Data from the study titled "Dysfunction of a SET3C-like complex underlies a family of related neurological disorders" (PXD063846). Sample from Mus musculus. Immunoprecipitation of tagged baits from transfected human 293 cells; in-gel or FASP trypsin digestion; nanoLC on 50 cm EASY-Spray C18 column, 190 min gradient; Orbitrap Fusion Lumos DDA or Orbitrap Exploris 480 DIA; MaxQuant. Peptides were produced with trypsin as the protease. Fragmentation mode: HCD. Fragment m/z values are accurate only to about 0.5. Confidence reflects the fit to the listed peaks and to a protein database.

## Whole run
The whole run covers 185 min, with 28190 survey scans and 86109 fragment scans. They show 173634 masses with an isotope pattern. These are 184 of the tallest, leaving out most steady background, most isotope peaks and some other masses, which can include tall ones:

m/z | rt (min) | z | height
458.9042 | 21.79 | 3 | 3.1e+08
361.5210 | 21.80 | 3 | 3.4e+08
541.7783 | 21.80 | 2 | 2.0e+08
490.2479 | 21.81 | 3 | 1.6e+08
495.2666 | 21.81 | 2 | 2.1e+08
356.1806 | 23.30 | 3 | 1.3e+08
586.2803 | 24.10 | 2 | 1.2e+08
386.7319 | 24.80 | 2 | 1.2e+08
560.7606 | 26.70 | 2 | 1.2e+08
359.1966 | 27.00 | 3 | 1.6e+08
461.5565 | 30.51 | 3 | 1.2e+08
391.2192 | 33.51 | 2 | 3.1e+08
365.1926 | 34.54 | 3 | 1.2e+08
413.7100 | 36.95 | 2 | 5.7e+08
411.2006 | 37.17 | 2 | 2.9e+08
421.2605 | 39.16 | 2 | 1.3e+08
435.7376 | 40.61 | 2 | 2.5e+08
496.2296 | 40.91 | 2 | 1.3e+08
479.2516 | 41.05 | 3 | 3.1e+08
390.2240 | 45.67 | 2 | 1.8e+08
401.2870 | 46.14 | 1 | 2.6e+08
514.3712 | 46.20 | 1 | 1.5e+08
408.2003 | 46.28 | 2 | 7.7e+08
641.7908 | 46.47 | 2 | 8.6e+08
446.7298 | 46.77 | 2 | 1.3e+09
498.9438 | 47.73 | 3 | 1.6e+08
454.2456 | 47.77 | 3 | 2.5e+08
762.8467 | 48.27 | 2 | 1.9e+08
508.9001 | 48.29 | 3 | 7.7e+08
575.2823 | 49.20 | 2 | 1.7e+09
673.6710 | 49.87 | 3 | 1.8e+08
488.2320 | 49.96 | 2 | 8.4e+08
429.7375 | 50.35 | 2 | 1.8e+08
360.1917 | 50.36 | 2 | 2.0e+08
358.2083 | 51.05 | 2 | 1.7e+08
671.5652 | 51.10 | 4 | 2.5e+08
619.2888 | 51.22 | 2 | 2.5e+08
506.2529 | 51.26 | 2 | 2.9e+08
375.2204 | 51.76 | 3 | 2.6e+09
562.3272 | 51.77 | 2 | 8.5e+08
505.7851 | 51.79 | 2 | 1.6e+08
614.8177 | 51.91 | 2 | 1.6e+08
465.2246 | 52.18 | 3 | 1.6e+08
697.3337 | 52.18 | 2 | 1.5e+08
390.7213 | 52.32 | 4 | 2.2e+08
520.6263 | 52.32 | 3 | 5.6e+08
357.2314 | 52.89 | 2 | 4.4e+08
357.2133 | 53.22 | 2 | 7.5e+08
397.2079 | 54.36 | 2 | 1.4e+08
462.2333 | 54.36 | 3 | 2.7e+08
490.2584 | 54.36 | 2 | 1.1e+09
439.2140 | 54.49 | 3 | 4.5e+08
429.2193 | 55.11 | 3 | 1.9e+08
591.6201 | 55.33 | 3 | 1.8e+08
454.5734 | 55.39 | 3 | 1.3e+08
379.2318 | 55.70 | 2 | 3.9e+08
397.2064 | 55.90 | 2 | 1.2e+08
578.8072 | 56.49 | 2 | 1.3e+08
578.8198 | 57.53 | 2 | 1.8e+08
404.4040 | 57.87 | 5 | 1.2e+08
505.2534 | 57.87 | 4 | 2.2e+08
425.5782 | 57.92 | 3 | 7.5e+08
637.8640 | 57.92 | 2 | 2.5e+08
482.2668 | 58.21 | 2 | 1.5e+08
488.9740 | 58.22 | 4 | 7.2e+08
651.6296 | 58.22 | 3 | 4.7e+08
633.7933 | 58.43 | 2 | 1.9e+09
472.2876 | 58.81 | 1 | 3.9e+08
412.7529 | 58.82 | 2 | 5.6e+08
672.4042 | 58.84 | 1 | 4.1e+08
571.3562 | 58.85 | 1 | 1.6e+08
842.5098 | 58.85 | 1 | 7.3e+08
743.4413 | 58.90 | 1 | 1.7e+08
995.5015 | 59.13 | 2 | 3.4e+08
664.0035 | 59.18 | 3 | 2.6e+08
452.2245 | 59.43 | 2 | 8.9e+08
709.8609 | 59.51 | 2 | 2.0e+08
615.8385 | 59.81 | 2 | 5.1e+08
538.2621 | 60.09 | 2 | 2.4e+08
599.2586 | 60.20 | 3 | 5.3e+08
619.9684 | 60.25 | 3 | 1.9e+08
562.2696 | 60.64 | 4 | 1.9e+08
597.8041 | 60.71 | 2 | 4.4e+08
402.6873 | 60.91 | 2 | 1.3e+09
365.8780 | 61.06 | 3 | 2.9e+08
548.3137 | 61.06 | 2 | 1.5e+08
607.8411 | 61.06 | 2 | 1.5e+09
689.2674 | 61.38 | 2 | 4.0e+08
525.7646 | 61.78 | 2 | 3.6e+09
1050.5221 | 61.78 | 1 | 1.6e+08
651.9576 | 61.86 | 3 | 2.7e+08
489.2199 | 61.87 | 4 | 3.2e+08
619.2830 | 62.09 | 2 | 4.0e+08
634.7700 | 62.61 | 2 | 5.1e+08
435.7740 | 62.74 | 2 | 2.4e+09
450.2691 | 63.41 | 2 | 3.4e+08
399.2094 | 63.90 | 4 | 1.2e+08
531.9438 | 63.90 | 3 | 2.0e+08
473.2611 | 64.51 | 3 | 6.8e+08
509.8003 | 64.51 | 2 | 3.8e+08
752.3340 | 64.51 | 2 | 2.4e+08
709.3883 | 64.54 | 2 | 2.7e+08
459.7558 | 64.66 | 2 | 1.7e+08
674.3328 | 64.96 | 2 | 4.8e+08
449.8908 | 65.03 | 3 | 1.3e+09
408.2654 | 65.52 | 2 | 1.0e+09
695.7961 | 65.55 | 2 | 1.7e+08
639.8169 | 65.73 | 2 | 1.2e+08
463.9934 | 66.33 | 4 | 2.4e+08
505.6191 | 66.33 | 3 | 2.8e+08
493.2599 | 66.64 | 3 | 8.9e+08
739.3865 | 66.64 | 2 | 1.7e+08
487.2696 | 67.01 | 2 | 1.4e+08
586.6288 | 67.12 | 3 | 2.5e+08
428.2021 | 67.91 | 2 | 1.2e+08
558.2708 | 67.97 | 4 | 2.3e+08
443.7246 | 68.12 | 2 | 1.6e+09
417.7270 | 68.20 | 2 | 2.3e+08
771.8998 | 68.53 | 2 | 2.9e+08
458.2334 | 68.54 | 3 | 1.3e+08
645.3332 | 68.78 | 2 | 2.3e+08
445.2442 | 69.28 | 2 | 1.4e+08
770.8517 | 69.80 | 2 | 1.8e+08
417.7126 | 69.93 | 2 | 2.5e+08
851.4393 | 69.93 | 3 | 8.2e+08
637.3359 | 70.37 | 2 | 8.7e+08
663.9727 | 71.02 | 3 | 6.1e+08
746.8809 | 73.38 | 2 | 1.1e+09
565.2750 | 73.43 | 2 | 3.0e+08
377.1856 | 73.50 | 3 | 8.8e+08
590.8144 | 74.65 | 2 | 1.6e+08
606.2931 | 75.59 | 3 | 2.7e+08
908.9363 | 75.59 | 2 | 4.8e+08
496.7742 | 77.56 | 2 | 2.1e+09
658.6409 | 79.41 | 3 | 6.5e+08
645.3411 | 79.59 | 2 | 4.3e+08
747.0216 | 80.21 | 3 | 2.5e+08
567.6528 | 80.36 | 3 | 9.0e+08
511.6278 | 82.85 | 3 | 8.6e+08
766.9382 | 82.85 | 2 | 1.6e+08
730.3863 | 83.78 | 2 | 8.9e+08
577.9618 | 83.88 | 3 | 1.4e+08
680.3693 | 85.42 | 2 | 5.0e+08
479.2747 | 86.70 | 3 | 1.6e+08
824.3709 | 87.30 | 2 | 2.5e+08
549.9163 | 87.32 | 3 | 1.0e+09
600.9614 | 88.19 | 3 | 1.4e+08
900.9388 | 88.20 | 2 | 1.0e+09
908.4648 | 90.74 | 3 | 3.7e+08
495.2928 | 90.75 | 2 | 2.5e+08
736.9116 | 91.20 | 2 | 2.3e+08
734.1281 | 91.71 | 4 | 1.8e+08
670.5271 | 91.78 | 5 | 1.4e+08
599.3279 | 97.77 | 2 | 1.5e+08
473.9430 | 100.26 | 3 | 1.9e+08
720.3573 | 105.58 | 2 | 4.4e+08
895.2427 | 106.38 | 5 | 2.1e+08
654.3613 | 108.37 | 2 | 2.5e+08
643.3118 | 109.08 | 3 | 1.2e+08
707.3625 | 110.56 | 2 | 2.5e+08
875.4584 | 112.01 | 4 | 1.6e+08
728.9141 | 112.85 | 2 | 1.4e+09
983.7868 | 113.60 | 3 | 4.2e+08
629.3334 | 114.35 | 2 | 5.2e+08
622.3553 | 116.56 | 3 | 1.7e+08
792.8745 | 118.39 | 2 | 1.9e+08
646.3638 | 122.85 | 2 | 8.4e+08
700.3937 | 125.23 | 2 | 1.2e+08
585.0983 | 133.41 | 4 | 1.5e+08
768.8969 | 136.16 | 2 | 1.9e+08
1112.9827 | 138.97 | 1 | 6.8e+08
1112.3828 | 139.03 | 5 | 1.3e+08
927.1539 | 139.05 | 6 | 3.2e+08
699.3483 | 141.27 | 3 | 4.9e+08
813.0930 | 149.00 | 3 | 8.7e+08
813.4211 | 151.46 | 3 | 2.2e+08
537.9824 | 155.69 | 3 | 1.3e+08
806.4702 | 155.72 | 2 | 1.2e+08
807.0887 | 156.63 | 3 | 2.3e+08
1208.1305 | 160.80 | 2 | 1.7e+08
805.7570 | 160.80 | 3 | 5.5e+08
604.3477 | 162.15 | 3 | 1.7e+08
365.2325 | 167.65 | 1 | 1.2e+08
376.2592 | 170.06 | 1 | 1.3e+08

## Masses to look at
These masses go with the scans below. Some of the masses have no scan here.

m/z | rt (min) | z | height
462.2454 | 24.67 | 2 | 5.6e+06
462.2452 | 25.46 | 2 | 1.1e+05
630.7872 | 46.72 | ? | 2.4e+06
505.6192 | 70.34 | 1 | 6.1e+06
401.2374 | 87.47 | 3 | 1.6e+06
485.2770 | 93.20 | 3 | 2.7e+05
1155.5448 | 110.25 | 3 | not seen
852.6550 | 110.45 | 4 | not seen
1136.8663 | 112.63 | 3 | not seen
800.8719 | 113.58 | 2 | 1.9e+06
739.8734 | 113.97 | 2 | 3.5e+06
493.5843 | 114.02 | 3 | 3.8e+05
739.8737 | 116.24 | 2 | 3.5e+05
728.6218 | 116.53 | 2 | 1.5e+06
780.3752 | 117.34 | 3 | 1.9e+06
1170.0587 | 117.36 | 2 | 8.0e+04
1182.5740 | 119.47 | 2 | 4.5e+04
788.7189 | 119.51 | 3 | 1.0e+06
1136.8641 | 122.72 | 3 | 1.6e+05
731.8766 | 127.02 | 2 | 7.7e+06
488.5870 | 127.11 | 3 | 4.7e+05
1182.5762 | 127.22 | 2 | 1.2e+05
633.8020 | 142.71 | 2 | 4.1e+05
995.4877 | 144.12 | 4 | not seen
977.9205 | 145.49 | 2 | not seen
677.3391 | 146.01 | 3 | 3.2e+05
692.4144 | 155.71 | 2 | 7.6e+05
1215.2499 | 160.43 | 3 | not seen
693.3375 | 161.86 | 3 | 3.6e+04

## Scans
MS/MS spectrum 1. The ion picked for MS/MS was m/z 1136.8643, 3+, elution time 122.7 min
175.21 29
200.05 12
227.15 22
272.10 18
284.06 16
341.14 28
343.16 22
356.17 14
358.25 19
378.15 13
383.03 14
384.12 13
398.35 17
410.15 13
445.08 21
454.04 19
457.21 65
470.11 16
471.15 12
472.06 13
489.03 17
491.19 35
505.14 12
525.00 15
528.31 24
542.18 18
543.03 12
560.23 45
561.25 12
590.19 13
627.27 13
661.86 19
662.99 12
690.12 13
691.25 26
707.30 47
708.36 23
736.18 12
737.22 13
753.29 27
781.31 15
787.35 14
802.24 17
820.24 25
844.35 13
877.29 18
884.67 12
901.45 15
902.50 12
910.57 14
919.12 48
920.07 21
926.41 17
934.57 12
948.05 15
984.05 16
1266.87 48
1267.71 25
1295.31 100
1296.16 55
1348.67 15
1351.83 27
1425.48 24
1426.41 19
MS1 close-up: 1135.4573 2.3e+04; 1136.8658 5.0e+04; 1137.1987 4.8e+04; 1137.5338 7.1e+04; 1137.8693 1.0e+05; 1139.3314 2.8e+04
Marked peaks: 1295.31: y23²⁺ | 457.21: y4 | 1266.87: y22²⁺ | 919.12: y16²⁺ | 707.30: b7 | 560.23: b6 | 175.21: y1 | 1351.83: y24²⁺ | 820.24: b8 | 528.31: y5 | 708.36: b7 isotope | 343.16: b4-H2O or y3-NH3 | 542.18: b6-H2O | 877.29: b9 | 272.10: b3-H2O | 1348.67: y12 | 901.45: y8 | 627.27: y6 | 561.25: b6 isotope
Candidate sequences:
#1 N(deam)SSAQAFLGPENPEEPYLDGINYNC(cam)VAPGKR, 85%

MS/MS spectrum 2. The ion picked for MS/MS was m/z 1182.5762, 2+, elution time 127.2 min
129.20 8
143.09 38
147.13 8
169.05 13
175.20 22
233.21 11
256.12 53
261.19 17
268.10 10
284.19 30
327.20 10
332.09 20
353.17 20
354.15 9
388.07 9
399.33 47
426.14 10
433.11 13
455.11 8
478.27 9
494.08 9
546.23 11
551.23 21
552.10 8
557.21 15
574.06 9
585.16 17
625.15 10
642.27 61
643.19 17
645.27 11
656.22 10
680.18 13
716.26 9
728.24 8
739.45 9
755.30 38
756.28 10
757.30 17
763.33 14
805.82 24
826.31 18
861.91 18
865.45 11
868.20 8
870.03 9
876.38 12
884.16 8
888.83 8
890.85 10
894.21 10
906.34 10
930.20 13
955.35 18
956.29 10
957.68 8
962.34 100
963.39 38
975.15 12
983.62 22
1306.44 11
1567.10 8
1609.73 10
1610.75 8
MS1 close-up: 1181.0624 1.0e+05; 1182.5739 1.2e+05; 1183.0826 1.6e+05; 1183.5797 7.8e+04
Marked peaks: 962.34: y8 | 642.27: b5 | 256.12: a2 | 755.30: b6 | 143.09: a1 | 963.39: y8 isotope | 284.19: b2 | 805.82: y13²⁺ | 983.62: y16²⁺ | 551.23: y4 | 826.31: b7 | 955.35: b8 | 861.91: y14²⁺ | 585.16: b4 | 643.19: b5 isotope | 557.21: a4 | 680.18: y5 | 865.45: y7 | 1609.73: y13 | 756.28: b6 isotope | 956.29: b8 isotope | 890.85: y15²⁺ | 388.07: y3 | 1610.75: y13 isotope | 552.10: y4 isotope
Candidate sequences:
#1 (cam)-LIDWGLAEFYHPGQEYNVR, 75%

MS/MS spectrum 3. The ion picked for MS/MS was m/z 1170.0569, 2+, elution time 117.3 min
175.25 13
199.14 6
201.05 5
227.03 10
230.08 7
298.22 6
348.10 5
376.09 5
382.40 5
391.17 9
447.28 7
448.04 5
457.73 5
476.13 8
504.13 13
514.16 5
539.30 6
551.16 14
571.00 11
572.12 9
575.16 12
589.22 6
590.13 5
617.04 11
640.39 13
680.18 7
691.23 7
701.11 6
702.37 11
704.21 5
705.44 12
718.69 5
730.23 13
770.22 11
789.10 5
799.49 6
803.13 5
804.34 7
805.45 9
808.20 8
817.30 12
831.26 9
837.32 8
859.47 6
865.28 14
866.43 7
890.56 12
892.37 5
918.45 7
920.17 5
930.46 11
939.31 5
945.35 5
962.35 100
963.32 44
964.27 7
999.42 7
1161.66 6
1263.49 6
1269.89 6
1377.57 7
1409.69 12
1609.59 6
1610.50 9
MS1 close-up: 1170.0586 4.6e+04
Marked peaks: 962.35: y8 | 963.32: y8 isotope | 865.28: y7 | 551.16: y4 | 730.23: b6 | 705.44: y11²⁺ | 1409.69: y11 | 890.56: y15²⁺ | 770.22: y12²⁺ | 617.04: b5 | 930.46: b8 | 702.37: a6 | 227.03: b2 | 805.45: y13²⁺ | 808.20: y6 | 1377.57: b11 | 999.42: y16²⁺ | 866.43: y7 isotope | 680.18: y5 | 589.22: a5 | 199.14: a2 | 1609.59: y13 | 945.35: y8-NH3
Candidate sequences:
#1 LIDW(diox)GLAEFYHPGQEYNVR, 90%

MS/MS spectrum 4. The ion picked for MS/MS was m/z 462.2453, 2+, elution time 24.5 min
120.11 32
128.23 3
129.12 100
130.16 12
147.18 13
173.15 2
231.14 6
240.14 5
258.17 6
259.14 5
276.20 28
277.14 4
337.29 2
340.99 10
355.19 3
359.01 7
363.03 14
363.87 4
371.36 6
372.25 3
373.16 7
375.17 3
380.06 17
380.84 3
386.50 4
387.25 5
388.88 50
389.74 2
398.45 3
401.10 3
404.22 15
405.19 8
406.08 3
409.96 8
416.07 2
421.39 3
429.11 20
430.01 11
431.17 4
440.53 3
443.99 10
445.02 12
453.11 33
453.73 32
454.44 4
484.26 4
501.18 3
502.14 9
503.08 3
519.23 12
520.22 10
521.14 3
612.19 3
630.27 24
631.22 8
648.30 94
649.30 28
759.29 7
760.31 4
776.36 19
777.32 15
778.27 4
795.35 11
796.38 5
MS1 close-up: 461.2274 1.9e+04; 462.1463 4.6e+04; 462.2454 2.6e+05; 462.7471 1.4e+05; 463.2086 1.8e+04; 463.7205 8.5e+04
Marked peaks: 129.12: y1-H2O | 648.30: b5 | 453.11: precursor-H2O²⁺ | 649.30: b5 isotope | 276.20: y2 | 630.27: b5-H2O | 404.22: y3 | 147.18: y1 | 519.23: y4 | 795.35: y6 | 502.14: y4-NH3 or b4-H2O | 631.22: b5-H2O isotope | 759.29: b6-H2O | 258.17: y2-H2O | 796.38: y6 isotope | 501.18: y4-H2O
Candidate sequences:
#1 KYLDQEK, 98%

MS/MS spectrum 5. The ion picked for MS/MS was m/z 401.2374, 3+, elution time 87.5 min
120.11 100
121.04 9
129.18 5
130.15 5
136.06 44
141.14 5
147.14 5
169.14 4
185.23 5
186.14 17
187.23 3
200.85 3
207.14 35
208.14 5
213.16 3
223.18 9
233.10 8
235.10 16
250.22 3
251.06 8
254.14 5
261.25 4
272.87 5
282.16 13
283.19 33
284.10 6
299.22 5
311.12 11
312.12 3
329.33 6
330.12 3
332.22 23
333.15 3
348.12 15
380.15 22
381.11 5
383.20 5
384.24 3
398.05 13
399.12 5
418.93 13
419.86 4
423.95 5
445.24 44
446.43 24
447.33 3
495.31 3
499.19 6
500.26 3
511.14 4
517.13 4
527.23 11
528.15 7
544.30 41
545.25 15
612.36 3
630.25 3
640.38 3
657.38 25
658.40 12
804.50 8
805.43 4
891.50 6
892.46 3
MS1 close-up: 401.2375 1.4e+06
Marked peaks: 120.11: imm F | 445.24: y3 | 136.06: imm Y | 544.30: y4 | 283.19: a2 | 657.38: y5 | 332.22: y2 | 380.15: b3-H2O | 398.05: b3 | 658.40: y5 isotope | 311.12: b2 | 223.18: y3²⁺ | 804.50: y6 | 891.50: y7 | 329.33: y5²⁺ | 147.14: y1 | 381.11: b3-H2O isotope | 399.12: b3 isotope | 805.43: y6 isotope | 892.46: y7 isotope
Candidate sequences:
#1 FYSFLVLK(cam)K, 70%
#2 FYSFLVLKK(cam), 5%
The fragments leave the site open.

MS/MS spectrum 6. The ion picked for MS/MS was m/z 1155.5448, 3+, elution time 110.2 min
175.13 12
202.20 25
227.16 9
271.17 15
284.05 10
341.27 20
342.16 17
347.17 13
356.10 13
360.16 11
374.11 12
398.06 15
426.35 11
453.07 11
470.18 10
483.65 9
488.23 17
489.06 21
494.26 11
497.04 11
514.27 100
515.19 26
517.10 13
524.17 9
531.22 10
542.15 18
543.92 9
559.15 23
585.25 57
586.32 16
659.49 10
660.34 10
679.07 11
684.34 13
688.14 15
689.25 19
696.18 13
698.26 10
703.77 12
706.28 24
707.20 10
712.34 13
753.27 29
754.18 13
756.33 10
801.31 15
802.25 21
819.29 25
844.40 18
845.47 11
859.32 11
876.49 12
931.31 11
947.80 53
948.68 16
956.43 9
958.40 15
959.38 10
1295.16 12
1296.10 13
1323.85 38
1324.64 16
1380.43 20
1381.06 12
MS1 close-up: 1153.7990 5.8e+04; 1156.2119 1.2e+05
Against scan 1, the neutral mass is about 56.04 Da heavier. Recurring here: scan 1's y1. Moved by the same mass, divided by the ion's charge: that scan's b8 to 876.49 (b9 here), y22²⁺ to 1295.16.
Marked peaks: 514.27: y4 | 585.25: y5 | 947.80: y16²⁺ | 1323.85: y23²⁺ | 515.19: y4 isotope | 819.29: b8 | 202.20: b2 | 706.28: b7 | 559.15: b6 | 802.25: b8-NH3 | 1380.43: y24²⁺ | 689.25: b7-NH3 | 844.40: y7 | 542.15: b6-NH3 | 488.23: b5 | 586.32: y5 isotope | 958.40: y8 | 801.31: b8-H2O | 684.34: y6 | 175.13: y1 | 1295.16: y22²⁺ | 876.49: b9 | 360.16: y2 or b4 | 845.47: y7 isotope | 859.32: b9-NH3 | 531.22: a6 | 707.20: b7 isotope | 470.18: b5-H2O | 959.38: y8 isotope | 956.43: b10-NH3
Candidate sequences:
#1 NSSAQAFLGPENPEEPYLDGINYNC(cam)VAPGK(cam)R, 50%

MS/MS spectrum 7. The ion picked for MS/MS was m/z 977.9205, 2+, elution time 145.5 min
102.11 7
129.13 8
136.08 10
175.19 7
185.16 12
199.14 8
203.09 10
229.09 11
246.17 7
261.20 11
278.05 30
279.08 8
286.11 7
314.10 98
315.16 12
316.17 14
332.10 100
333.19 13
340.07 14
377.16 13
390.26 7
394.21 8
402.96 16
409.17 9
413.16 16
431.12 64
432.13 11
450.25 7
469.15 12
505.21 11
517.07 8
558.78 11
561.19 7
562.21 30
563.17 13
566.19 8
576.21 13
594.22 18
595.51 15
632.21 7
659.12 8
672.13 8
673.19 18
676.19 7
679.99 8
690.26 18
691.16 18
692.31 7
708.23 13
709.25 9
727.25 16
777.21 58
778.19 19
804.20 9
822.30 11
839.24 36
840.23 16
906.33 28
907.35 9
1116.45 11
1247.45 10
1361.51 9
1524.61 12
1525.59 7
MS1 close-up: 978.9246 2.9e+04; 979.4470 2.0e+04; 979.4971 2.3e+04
Marked peaks: 332.10: b3 | 314.10: b3-H2O | 431.12: b4 | 777.21: y7 | 839.24: b7 | 562.21: y5 | 906.33: y8 | 778.19: y7 isotope | 594.22: b5 | 673.19: y6-NH3 | 690.26: y6 or b6-H2O | 840.23: b7 isotope | 413.16: b4-H2O | 708.23: b6 | 576.21: b5-H2O | 563.17: y5 isotope | 185.16: b2-H2O | 1524.61: y13 | 261.20: y2 | 432.13: b4 isotope | 1116.45: y10 | 558.78: y10²⁺ | 822.30: b7-NH3 | 505.21: y4 | 203.09: b2 | 136.08: imm Y | 1247.45: y11 or b11-H2O | 1361.51: y12 | 907.35: y8 isotope | 566.19: a5 | 129.13: y1-H2O | 1525.59: y13 isotope | 390.26: y3 | 175.19: a2
Candidate sequences:
#1 DSEVYNMPLESQGDENK, 99%

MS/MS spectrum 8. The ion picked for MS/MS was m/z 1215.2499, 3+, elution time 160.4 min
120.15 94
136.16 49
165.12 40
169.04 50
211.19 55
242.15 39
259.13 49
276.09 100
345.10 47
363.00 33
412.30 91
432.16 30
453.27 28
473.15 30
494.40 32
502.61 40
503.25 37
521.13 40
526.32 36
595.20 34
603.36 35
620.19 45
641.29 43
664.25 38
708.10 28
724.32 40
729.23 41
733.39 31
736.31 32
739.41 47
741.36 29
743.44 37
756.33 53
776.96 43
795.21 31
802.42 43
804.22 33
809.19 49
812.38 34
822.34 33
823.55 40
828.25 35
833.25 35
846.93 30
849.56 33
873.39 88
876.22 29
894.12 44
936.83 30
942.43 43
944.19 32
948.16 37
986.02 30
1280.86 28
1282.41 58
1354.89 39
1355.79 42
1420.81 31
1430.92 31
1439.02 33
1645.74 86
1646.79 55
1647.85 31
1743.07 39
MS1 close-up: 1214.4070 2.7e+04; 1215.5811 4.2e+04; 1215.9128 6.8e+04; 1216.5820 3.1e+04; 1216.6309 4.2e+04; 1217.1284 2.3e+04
Marked peaks: 276.09: b2 | 120.15: imm F | 412.30: y3 | 1645.74: y14 | 1646.79: y14 isotope | 756.33: y6 | 136.16: imm Y | 345.10: b3-H2O | 620.19: b6 or y16³⁺ | 894.12: b16²⁺ | 521.13: b5 | 823.55: y14²⁺ | 1354.89: y23²⁺ | 363.00: b3 | 822.34: b8 | 432.16: b4-H2O | 741.36: y19³⁺ | 1280.86: b23²⁺
Candidate sequences:
#1 FQSSAVMALQEAC(cam)EAYLVGLFEDTNLC(cam)AIH(cam)AK, 35%
#2 FQSSAVMALQEAC(cam)EAYLVGLFEDTNLC(cam)AIHAK(cam), 5%
The fragments leave the site open.

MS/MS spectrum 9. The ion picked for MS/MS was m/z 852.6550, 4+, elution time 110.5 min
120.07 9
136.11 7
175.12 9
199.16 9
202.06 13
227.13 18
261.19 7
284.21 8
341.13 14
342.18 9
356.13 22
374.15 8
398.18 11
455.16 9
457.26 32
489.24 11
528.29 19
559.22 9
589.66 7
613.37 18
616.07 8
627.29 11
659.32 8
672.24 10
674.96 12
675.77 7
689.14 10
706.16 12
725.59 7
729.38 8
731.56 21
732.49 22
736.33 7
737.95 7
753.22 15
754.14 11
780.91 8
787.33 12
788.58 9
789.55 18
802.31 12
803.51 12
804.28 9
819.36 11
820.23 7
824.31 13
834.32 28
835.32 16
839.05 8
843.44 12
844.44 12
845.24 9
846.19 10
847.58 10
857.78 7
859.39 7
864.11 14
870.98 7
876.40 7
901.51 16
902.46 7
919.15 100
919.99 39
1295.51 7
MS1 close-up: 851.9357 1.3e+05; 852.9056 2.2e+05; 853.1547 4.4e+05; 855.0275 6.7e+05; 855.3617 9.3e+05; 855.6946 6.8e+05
Compared with scan 1, the neutral mass is about 0.98 Da lighter. The peaks in common include that scan's y1, y4, y5, y6, y8 and y16²⁺.
Marked peaks: 919.15: y16²⁺ | 457.26: y4 | 732.49: y13²⁺ | 731.56: y19³⁺ | 528.29: y5 | 901.51: y8 | 202.06: b2 | 674.96: y12²⁺ | 706.16: b7 | 787.33: y7 | 802.31: b8-NH3 | 819.36: b8 | 627.29: y6 | 175.12: y1 | 559.22: b6 | 120.07: imm F | 261.19: a3 | 136.11: imm Y | 859.39: b9-NH3 | 589.66: y10²⁺ | 902.46: y8 isotope | 876.40: b9
Candidate sequences:
#1 NSSAQAFLGPENPEEPYLDGINYNC(cam)VAPGKR, 99%

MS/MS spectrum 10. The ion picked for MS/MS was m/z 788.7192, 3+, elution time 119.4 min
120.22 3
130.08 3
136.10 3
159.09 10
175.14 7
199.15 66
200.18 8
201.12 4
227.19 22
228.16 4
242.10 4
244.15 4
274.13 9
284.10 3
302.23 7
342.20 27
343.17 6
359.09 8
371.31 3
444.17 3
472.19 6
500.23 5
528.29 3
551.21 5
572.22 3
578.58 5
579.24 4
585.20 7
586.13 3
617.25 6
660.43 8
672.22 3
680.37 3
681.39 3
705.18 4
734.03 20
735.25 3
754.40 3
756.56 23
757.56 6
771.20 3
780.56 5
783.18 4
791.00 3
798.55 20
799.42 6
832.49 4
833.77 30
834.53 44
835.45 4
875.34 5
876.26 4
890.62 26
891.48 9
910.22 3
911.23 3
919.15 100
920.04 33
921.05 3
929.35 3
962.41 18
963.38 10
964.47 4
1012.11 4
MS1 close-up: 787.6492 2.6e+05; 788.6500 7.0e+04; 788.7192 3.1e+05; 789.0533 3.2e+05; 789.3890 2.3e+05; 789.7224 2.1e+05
Against scan 3, the neutral mass is about 25.04 Da heavier. Recurring here: scan 3's b2, y4 and y8. Shifted by that mass, divided by the ion's charge: that scan's y16²⁺ to 1012.11.
Marked peaks: 919.15: y15²⁺ | 199.15: a2 | 833.77: y13²⁺ | 342.20: b3 | 890.62: y14²⁺ | 227.19: b2 | 798.55: y12²⁺ | 734.03: y11²⁺ | 962.41: y8 | 963.38: y8 isotope | 159.09: imm W | 274.13: y2 | 660.43: y10²⁺ | 175.14: y1 | 585.20: b5 | 551.21: y4 | 1012.11: y16²⁺ | 586.13: b5 isotope | 528.29: b4 | 136.10: imm Y
Candidate sequences:
#1 LIDWGLAEFYH(cam)PGQEYNVR, 90%

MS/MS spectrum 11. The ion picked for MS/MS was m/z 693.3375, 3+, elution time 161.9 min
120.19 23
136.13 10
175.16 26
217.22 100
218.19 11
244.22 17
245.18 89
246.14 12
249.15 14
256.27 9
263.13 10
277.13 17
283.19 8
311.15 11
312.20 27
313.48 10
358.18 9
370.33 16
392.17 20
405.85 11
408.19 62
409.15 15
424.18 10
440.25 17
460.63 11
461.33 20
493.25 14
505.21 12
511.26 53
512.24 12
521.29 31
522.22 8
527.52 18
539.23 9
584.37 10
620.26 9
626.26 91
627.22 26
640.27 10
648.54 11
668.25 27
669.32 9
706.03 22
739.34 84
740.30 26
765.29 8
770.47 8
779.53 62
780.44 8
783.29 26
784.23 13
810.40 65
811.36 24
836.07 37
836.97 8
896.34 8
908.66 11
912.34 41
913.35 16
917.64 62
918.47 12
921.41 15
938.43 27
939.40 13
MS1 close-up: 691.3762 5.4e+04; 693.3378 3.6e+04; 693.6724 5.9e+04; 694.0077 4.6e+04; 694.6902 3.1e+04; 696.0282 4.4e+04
Marked peaks: 217.22: a2 | 626.26: y5 | 245.18: b2 | 739.34: y6 | 810.40: y7 | 917.64: y15²⁺ | 779.53: y13²⁺ | 408.19: b3 | 511.26: y4 | 912.34: b7 | 836.07: y14²⁺ | 521.29: b4 | 312.20: y2 | 668.25: b5 | 938.43: y8 | 740.30: y6 isotope | 783.29: b6 | 175.16: y1 | 627.22: y5 isotope | 811.36: y7 isotope | 120.19: imm F | 706.03: y12²⁺ | 527.52: y9²⁺ | 440.25: y3 | 370.33: y6²⁺ | 913.35: b7 isotope | 921.41: y8-NH3 | 409.15: b3 isotope | 493.25: y4-H2O or a4 | 784.23: b6 isotope | 939.40: y8 isotope | 512.24: y4 isotope | 405.85: y7²⁺ | 648.54: y11²⁺ | 136.13: imm Y | 256.27: y4²⁺ | 669.32: b5 isotope | 522.22: b4 isotope
Candidate sequences:
#1 PFYLFDEIDQALDAQHR, 99%

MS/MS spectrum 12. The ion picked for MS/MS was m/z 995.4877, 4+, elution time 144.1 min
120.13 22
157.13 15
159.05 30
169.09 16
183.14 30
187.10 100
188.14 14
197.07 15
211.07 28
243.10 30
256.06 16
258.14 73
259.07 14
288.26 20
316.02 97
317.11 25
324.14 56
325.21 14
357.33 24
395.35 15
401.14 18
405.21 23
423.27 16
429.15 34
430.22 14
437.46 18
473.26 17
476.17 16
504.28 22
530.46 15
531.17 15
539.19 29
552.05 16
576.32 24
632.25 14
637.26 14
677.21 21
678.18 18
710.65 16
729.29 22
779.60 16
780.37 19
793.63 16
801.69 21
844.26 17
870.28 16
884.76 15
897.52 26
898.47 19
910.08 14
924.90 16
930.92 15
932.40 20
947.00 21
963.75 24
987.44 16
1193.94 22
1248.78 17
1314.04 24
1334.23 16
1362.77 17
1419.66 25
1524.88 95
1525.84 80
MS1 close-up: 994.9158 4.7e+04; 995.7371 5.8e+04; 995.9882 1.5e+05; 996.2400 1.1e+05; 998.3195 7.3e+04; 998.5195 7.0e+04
Marked peaks: 187.10: b2 | 316.02: b3 | 429.15: b4 | 159.05: a2 | 539.19: y5 | 897.52: y9 | 1419.66: y27²⁺ | 576.32: b5 | 120.13: imm F | 677.21: b6 | 288.26: a3 | 932.40: b9 | 898.47: y9 isotope | 1362.77: y26²⁺ | 1248.78: y24²⁺ | 169.09: b2-H2O | 637.26: y6-NH3
Candidate sequences:
#1 GEELFTGVVPILVELDGDVNGHK(cam)FSVSGEGEGDATYGK, 20%
#2 GEELFTGVVPILVELDGDVNGH(cam)KFSVSGEGEGDATYGK, 10%
The fragments leave the site open.

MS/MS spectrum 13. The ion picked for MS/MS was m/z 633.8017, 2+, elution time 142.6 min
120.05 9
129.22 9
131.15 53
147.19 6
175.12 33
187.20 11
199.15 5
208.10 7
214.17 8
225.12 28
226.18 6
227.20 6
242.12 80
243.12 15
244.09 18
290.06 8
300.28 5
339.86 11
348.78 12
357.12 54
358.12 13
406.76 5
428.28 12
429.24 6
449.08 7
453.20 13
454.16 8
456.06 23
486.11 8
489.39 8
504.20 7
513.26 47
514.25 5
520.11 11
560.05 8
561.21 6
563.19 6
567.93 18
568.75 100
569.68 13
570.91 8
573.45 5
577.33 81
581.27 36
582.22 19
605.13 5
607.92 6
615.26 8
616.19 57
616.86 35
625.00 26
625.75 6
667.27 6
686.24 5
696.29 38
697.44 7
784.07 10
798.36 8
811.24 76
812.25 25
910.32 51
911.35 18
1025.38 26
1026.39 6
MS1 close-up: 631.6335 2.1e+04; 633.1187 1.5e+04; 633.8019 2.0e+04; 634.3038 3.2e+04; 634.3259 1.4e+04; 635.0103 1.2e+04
Marked peaks: 577.33: y9²⁺ | 242.12: b2 | 811.24: y6 | 357.12: b3 | 910.32: y7 | 513.26: y8²⁺ | 696.29: y5 | 581.27: y4 | 175.12: y1 | 225.12: b2-NH3 | 625.00: precursor-H2O²⁺ | 1025.38: y8 | 812.25: y6 isotope | 456.06: b4 or y7²⁺ | 911.35: y7 isotope | 453.20: y3 | 358.12: b3 isotope | 428.28: a4 | 348.78: y5²⁺ | 489.39: b8²⁺ | 290.06: y2 | 214.17: a2 | 697.44: y5 isotope | 504.20: y8-H2O²⁺ | 1026.39: y8 isotope | 563.19: y4-H2O | 686.24: b6
Candidate sequences:
#1 LQDVDDKYDR, 99%

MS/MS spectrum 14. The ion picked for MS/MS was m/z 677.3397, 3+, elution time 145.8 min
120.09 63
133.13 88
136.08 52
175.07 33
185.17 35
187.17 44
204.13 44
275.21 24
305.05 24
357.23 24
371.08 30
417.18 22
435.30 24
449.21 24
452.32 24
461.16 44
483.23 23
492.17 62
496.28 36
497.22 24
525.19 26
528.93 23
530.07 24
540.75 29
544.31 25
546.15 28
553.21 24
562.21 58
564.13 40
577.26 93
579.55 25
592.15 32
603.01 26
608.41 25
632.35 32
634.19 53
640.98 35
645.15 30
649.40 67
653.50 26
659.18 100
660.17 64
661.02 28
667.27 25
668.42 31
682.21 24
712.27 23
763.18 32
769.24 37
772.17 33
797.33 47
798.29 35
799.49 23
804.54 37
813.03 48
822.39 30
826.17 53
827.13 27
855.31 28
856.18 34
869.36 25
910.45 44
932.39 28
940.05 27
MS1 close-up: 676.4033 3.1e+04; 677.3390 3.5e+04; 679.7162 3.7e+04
Marked peaks: no ion series assigned
Candidate sequences: no reliable match

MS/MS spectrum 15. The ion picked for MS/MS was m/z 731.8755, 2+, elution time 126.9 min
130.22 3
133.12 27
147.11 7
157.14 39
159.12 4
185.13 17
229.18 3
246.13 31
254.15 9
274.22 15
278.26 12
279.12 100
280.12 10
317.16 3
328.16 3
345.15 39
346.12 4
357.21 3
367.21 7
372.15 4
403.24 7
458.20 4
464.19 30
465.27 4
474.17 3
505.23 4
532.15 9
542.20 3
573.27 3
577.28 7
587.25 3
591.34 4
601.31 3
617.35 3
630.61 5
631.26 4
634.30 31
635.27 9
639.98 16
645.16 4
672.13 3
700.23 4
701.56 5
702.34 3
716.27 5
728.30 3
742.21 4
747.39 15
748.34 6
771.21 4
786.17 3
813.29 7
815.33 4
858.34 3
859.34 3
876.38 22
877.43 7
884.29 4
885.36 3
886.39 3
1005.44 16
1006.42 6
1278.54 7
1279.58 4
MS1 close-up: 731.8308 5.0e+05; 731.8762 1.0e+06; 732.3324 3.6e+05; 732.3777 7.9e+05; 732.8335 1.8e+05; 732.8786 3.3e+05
Marked peaks: 345.15: b3 | 157.14: a2 | 634.30: y5 | 464.19: y3 | 876.38: y7 | 185.13: b2 | 639.98: y10²⁺ | 1005.44: y8 | 747.39: y6 | 278.26: y2 | 635.27: y5 isotope | 147.11: y1 | 577.28: y4 | 1278.54: y10 | 877.43: y7 isotope | 1006.42: y8 isotope | 748.34: y6 isotope | 716.27: b6 | 465.27: y3 isotope | 159.12: imm W | 1279.58: y10 isotope | 458.20: b4 | 859.34: y7-NH3 | 886.39: b8 | 617.35: y5-NH3 | 317.16: a3 | 587.25: b5
Candidate sequences:
#1 AIC(cam)IEEIGIWMK, 99%

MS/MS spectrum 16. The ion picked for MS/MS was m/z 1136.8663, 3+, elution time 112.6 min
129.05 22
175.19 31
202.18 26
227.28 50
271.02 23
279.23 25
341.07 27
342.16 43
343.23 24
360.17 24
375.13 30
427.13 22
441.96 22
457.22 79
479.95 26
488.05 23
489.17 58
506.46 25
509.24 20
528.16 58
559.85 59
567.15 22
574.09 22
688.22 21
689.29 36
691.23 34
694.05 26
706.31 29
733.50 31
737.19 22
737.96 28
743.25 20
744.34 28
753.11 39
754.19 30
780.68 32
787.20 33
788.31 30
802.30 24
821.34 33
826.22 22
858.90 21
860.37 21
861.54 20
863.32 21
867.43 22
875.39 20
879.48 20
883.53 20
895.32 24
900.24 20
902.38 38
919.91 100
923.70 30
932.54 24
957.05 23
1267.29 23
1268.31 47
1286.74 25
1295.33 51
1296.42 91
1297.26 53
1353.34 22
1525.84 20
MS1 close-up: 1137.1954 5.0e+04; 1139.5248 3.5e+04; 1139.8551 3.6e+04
Same precursor as scan 1, but 10 min earlier. A modification may sit on another residue here, which would move the fragments between the two sites. Shared peaks include that scan's y1, y4, y5, y22²⁺ and y23²⁺.
Marked peaks: 919.91: y16²⁺ | 457.22: y4 | 528.16: y5 | 1295.33: y23²⁺ | 342.16: y3-H2O or b4-H2O | 902.38: y8 | 787.20: y7 | 175.19: y1 | 706.31: b7 | 202.18: b2 | 1286.74: y23-H2O²⁺ | 802.30: b8-NH3 | 360.17: y3 or b4 | 271.02: b3-H2O | 1267.29: y22²⁺ | 488.05: b5 | 688.22: b7-H2O
Candidate sequences:
#1 NSSAQAFLGPENPEEPYLDGINYN(deam)C(cam)VAPGKR, 80%

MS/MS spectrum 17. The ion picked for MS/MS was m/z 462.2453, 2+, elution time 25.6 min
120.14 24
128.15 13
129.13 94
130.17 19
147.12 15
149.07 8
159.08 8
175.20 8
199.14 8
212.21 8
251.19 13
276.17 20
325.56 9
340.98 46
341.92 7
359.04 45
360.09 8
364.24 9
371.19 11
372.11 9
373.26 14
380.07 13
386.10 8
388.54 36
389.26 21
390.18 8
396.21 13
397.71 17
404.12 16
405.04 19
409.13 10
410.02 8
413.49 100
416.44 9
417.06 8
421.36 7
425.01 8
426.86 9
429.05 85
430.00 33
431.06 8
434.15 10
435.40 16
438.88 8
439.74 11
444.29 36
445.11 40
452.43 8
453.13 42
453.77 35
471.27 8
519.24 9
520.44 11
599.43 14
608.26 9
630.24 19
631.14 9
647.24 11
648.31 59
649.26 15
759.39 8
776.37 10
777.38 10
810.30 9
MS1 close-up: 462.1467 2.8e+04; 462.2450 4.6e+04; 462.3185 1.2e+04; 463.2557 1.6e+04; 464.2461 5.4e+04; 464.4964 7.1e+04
The same precursor as scan 4. Shared peaks include scan 4's b5, y1, y2, y3 and y4.
Marked peaks: 129.13: y1-H2O | 648.31: b5 | 453.13: precursor-H2O²⁺ | 276.17: y2 | 630.24: b5-H2O | 404.12: y3 | 649.26: b5 isotope | 147.12: y1 | 631.14: b5-H2O isotope | 519.24: y4 | 759.39: b6-H2O
Candidate sequences:
#1 KYLDQEK, 70%

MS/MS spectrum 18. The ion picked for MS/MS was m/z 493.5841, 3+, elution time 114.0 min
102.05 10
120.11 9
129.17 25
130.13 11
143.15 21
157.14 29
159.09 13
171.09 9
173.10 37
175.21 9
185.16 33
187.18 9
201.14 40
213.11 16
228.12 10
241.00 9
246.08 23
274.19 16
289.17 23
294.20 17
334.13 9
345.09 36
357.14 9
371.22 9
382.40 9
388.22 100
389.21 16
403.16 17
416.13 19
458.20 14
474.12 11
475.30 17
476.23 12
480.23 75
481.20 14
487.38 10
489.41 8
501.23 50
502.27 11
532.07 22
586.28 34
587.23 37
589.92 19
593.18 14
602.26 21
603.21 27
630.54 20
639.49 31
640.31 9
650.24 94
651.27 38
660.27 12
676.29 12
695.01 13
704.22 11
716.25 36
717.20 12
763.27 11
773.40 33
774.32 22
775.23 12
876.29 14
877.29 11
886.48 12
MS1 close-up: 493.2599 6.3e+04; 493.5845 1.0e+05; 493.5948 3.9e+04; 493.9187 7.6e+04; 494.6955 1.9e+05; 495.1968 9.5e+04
Relative to scan 15, the neutral mass is about 15.99 Da heavier. The peaks in common include that scan's b2, b3, b4, b5 and b6. Moved by the same mass: scan 15's y3 to 480.23, y5 to 650.24, y6 to 763.27.
Marked peaks: 650.24: y5 | 480.23: y3 | 651.27: y5 isotope | 587.23: b5 | 345.09: b3 | 716.25: b6 | 185.16: b2 | 157.14: a2 | 294.20: y2 or b5²⁺ | 481.20: y3 isotope | 593.18: y4 or b10²⁺ | 458.20: b4 | 159.09: imm W | 717.20: b6 isotope | 704.22: y11²⁺ | 763.27: y6 | 382.40: y6²⁺
Candidate sequences:
#1 AIC(cam)IEEIGIWM(ox)K, 99%

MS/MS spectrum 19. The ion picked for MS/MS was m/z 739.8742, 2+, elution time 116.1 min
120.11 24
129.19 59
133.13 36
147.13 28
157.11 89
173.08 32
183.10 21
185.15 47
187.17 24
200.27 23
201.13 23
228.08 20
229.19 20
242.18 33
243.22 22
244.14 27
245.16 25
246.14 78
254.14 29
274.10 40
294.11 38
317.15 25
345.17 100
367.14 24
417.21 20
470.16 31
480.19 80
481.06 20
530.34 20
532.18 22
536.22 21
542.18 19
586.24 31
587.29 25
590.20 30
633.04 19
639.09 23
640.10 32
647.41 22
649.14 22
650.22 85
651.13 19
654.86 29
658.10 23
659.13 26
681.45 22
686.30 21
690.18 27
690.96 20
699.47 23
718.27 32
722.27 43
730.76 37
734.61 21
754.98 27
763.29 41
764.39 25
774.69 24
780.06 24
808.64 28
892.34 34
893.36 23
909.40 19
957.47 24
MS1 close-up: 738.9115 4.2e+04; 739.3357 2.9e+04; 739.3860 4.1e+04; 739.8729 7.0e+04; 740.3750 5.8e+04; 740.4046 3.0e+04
Same neutral mass as scan 18, in a different charge state, but 2 min later. Shared peaks include scan 18's b2, b3, b5, y3, y5 and y6.
Marked peaks: 345.17: b3 | 157.11: a2 | 650.22: y5 | 480.19: y3 | 185.15: b2 | 763.29: y6 | 294.11: y2 | 730.76: precursor-H2O²⁺ | 892.34: y7 | 147.13: y1 | 317.15: a3 | 587.29: b5 | 764.39: y6 isotope | 893.36: y7 isotope | 481.06: y3 isotope | 651.13: y5 isotope
Candidate sequences:
#1 AIC(cam)IEEIGIWM(ox)K, 99%

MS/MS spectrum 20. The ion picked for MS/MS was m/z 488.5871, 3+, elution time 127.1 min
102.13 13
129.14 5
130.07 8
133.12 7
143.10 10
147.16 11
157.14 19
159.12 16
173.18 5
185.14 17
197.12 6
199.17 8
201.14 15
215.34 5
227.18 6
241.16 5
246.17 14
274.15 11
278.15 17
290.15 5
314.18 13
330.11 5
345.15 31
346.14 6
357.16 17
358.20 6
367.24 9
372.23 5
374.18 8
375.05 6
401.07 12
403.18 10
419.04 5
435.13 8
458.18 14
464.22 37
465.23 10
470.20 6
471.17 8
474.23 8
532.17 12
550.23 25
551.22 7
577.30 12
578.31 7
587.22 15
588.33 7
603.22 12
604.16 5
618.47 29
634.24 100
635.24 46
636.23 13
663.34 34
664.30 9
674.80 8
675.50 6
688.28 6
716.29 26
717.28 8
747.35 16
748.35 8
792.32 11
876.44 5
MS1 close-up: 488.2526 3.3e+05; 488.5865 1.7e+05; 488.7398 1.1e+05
Marked peaks: 634.24: y5 | 635.24: y5 isotope | 464.22: y3 | 345.15: b3 | 716.29: b6 | 157.14: a2 | 185.14: b2 | 278.15: y2 | 159.12: imm W | 747.35: y6 | 587.22: b5 | 458.18: b4 | 577.30: y4 | 147.16: y1 | 465.23: y3 isotope | 748.35: y6 isotope | 130.07: y1-NH3 | 717.28: b6 isotope | 374.18: y6²⁺ | 588.33: b5 isotope | 876.44: y7 | 129.14: y1-H2O
Candidate sequences:
#1 AIC(cam)IEEIGIWMK via the M+1 peak, 99%

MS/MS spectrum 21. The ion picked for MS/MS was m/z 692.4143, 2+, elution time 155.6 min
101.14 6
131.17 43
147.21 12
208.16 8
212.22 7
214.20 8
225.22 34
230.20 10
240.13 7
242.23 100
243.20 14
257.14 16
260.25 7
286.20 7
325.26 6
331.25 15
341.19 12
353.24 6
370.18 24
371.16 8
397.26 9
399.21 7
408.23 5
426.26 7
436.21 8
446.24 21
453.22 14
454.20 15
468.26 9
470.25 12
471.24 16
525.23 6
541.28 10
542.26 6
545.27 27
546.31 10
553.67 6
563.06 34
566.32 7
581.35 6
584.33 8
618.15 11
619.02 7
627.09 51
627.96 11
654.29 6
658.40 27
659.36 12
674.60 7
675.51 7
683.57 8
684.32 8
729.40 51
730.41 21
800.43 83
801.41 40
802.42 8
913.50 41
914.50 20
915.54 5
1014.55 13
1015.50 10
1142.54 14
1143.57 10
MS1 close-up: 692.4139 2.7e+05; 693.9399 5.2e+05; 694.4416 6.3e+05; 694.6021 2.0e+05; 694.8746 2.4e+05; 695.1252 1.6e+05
Marked peaks: 242.23: b2 or y2-H2O | 800.43: y8 | 729.40: y7 | 913.50: y9 | 801.41: y8 isotope | 545.27: y5 | 658.40: y6 | 370.18: b3 | 446.24: y4 | 730.41: y7 isotope | 914.50: y9 isotope | 471.24: b4 | 454.20: b4-NH3 | 331.25: y3 | 453.22: b4-H2O | 1142.54: y11 | 1014.55: y10 | 147.21: y1 | 659.36: y6 isotope | 546.31: y5 isotope | 1143.57: y11 isotope | 1015.50: y10 isotope | 371.16: b3 isotope | 214.20: a2 | 683.57: precursor-H2O²⁺ | 584.33: b5 | 260.25: y2 | 566.32: b5-H2O | 353.24: b3-NH3
Candidate sequences:
#1 IQQTLAAIVDAIK, 99%

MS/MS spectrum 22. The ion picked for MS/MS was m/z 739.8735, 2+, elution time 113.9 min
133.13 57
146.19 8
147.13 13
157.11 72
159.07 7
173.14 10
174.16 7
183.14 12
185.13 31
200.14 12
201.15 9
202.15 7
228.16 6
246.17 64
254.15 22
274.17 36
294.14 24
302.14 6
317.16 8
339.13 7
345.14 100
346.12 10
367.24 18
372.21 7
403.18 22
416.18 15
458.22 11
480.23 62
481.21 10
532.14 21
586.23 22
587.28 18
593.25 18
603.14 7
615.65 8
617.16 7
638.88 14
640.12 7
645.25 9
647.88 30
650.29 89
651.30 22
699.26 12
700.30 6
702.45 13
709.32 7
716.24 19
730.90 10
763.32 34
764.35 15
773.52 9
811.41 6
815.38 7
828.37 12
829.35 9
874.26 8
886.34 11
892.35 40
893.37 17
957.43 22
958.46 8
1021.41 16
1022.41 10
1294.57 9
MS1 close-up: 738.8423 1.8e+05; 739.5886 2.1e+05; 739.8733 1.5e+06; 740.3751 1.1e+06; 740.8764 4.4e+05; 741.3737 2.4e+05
Same precursor as scan 19, but 2 min earlier. Recurring here: that scan's b3, b5, y1, y2, y3, y5, y6 and y7.
Marked peaks: 345.14: b3 | 650.29: y5 | 157.11: a2 | 480.23: y3 | 892.35: y7 | 763.32: y6 | 185.13: b2 | 647.88: y10²⁺ | 294.14: y2 | 651.30: y5 isotope | 716.24: b6 | 593.25: y4 | 587.28: b5 | 893.37: y7 isotope | 1021.41: y8 | 764.35: y6 isotope | 638.88: y10-H2O²⁺ | 147.13: y1 | 458.22: b4 | 886.34: b8 | 481.21: y3 isotope | 730.90: precursor-H2O²⁺ | 1022.41: y8 isotope | 1294.57: y10 | 317.16: a3 | 159.07: imm W | 811.41: b7-H2O
Candidate sequences:
#1 AIC(cam)IEEIGIWM(ox)K, 99%

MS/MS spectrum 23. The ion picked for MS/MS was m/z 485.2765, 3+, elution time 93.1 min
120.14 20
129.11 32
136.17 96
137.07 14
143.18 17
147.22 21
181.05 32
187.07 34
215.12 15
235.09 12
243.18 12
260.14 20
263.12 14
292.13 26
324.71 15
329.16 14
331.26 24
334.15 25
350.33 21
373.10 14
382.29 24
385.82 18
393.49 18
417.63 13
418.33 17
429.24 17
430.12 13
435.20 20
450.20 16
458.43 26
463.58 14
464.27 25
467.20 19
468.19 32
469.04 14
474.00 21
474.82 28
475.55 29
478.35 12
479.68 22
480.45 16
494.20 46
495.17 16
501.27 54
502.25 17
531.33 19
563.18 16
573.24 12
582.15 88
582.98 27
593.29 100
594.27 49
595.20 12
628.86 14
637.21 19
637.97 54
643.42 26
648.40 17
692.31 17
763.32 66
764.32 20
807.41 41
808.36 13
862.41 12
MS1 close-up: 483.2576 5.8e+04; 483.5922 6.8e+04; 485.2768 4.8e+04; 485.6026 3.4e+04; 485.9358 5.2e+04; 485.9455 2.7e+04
Marked peaks: no ion series assigned
Candidate sequences: not identified

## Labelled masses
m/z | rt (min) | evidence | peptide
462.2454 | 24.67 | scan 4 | KYLDQEK
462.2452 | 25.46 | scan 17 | KYLDQEK (uncertain)
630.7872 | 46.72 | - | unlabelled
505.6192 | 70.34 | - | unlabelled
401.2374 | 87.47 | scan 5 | FYSFLVLK(cam)K (uncertain)
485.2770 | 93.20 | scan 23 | unlabelled
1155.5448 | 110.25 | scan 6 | NSSAQAFLGPENPEEPYLDGINYNC(cam)VAPGK(cam)R (uncertain)
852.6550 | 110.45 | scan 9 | NSSAQAFLGPENPEEPYLDGINYNC(cam)VAPGKR
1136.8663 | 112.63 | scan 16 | NSSAQAFLGPENPEEPYLDGINYN(deam)C(cam)VAPGKR (uncertain)
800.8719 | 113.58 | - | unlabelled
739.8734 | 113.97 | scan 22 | AIC(cam)IEEIGIWM(ox)K
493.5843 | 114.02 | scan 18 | AIC(cam)IEEIGIWM(ox)K
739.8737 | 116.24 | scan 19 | AIC(cam)IEEIGIWM(ox)K
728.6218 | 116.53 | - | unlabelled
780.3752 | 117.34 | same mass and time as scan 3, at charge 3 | LIDW(diox)GLAEFYHPGQEYNVR
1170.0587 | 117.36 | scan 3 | LIDW(diox)GLAEFYHPGQEYNVR
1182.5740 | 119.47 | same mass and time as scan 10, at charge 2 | LIDWGLAEFYH(cam)PGQEYNVR
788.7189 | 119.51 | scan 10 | LIDWGLAEFYH(cam)PGQEYNVR
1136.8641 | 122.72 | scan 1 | N(deam)SSAQAFLGPENPEEPYLDGINYNC(cam)VAPGKR
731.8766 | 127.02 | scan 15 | AIC(cam)IEEIGIWMK
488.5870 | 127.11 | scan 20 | AIC(cam)IEEIGIWMK via the M+1 peak
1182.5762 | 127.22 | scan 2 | (cam)-LIDWGLAEFYHPGQEYNVR (uncertain)
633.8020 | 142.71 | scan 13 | LQDVDDKYDR
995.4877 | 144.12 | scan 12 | GEELFTGVVPILVELDGDVNGHK(cam)FSVSGEGEGDATYGK (only a guess)
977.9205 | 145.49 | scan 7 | DSEVYNMPLESQGDENK
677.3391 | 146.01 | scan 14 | unlabelled
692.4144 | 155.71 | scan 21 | IQQTLAAIVDAIK
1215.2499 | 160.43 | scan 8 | FQSSAVMALQEAC(cam)EAYLVGLFEDTNLC(cam)AIH(cam)AK (only a guess)
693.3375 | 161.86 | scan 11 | PFYLFDEIDQALDAQHR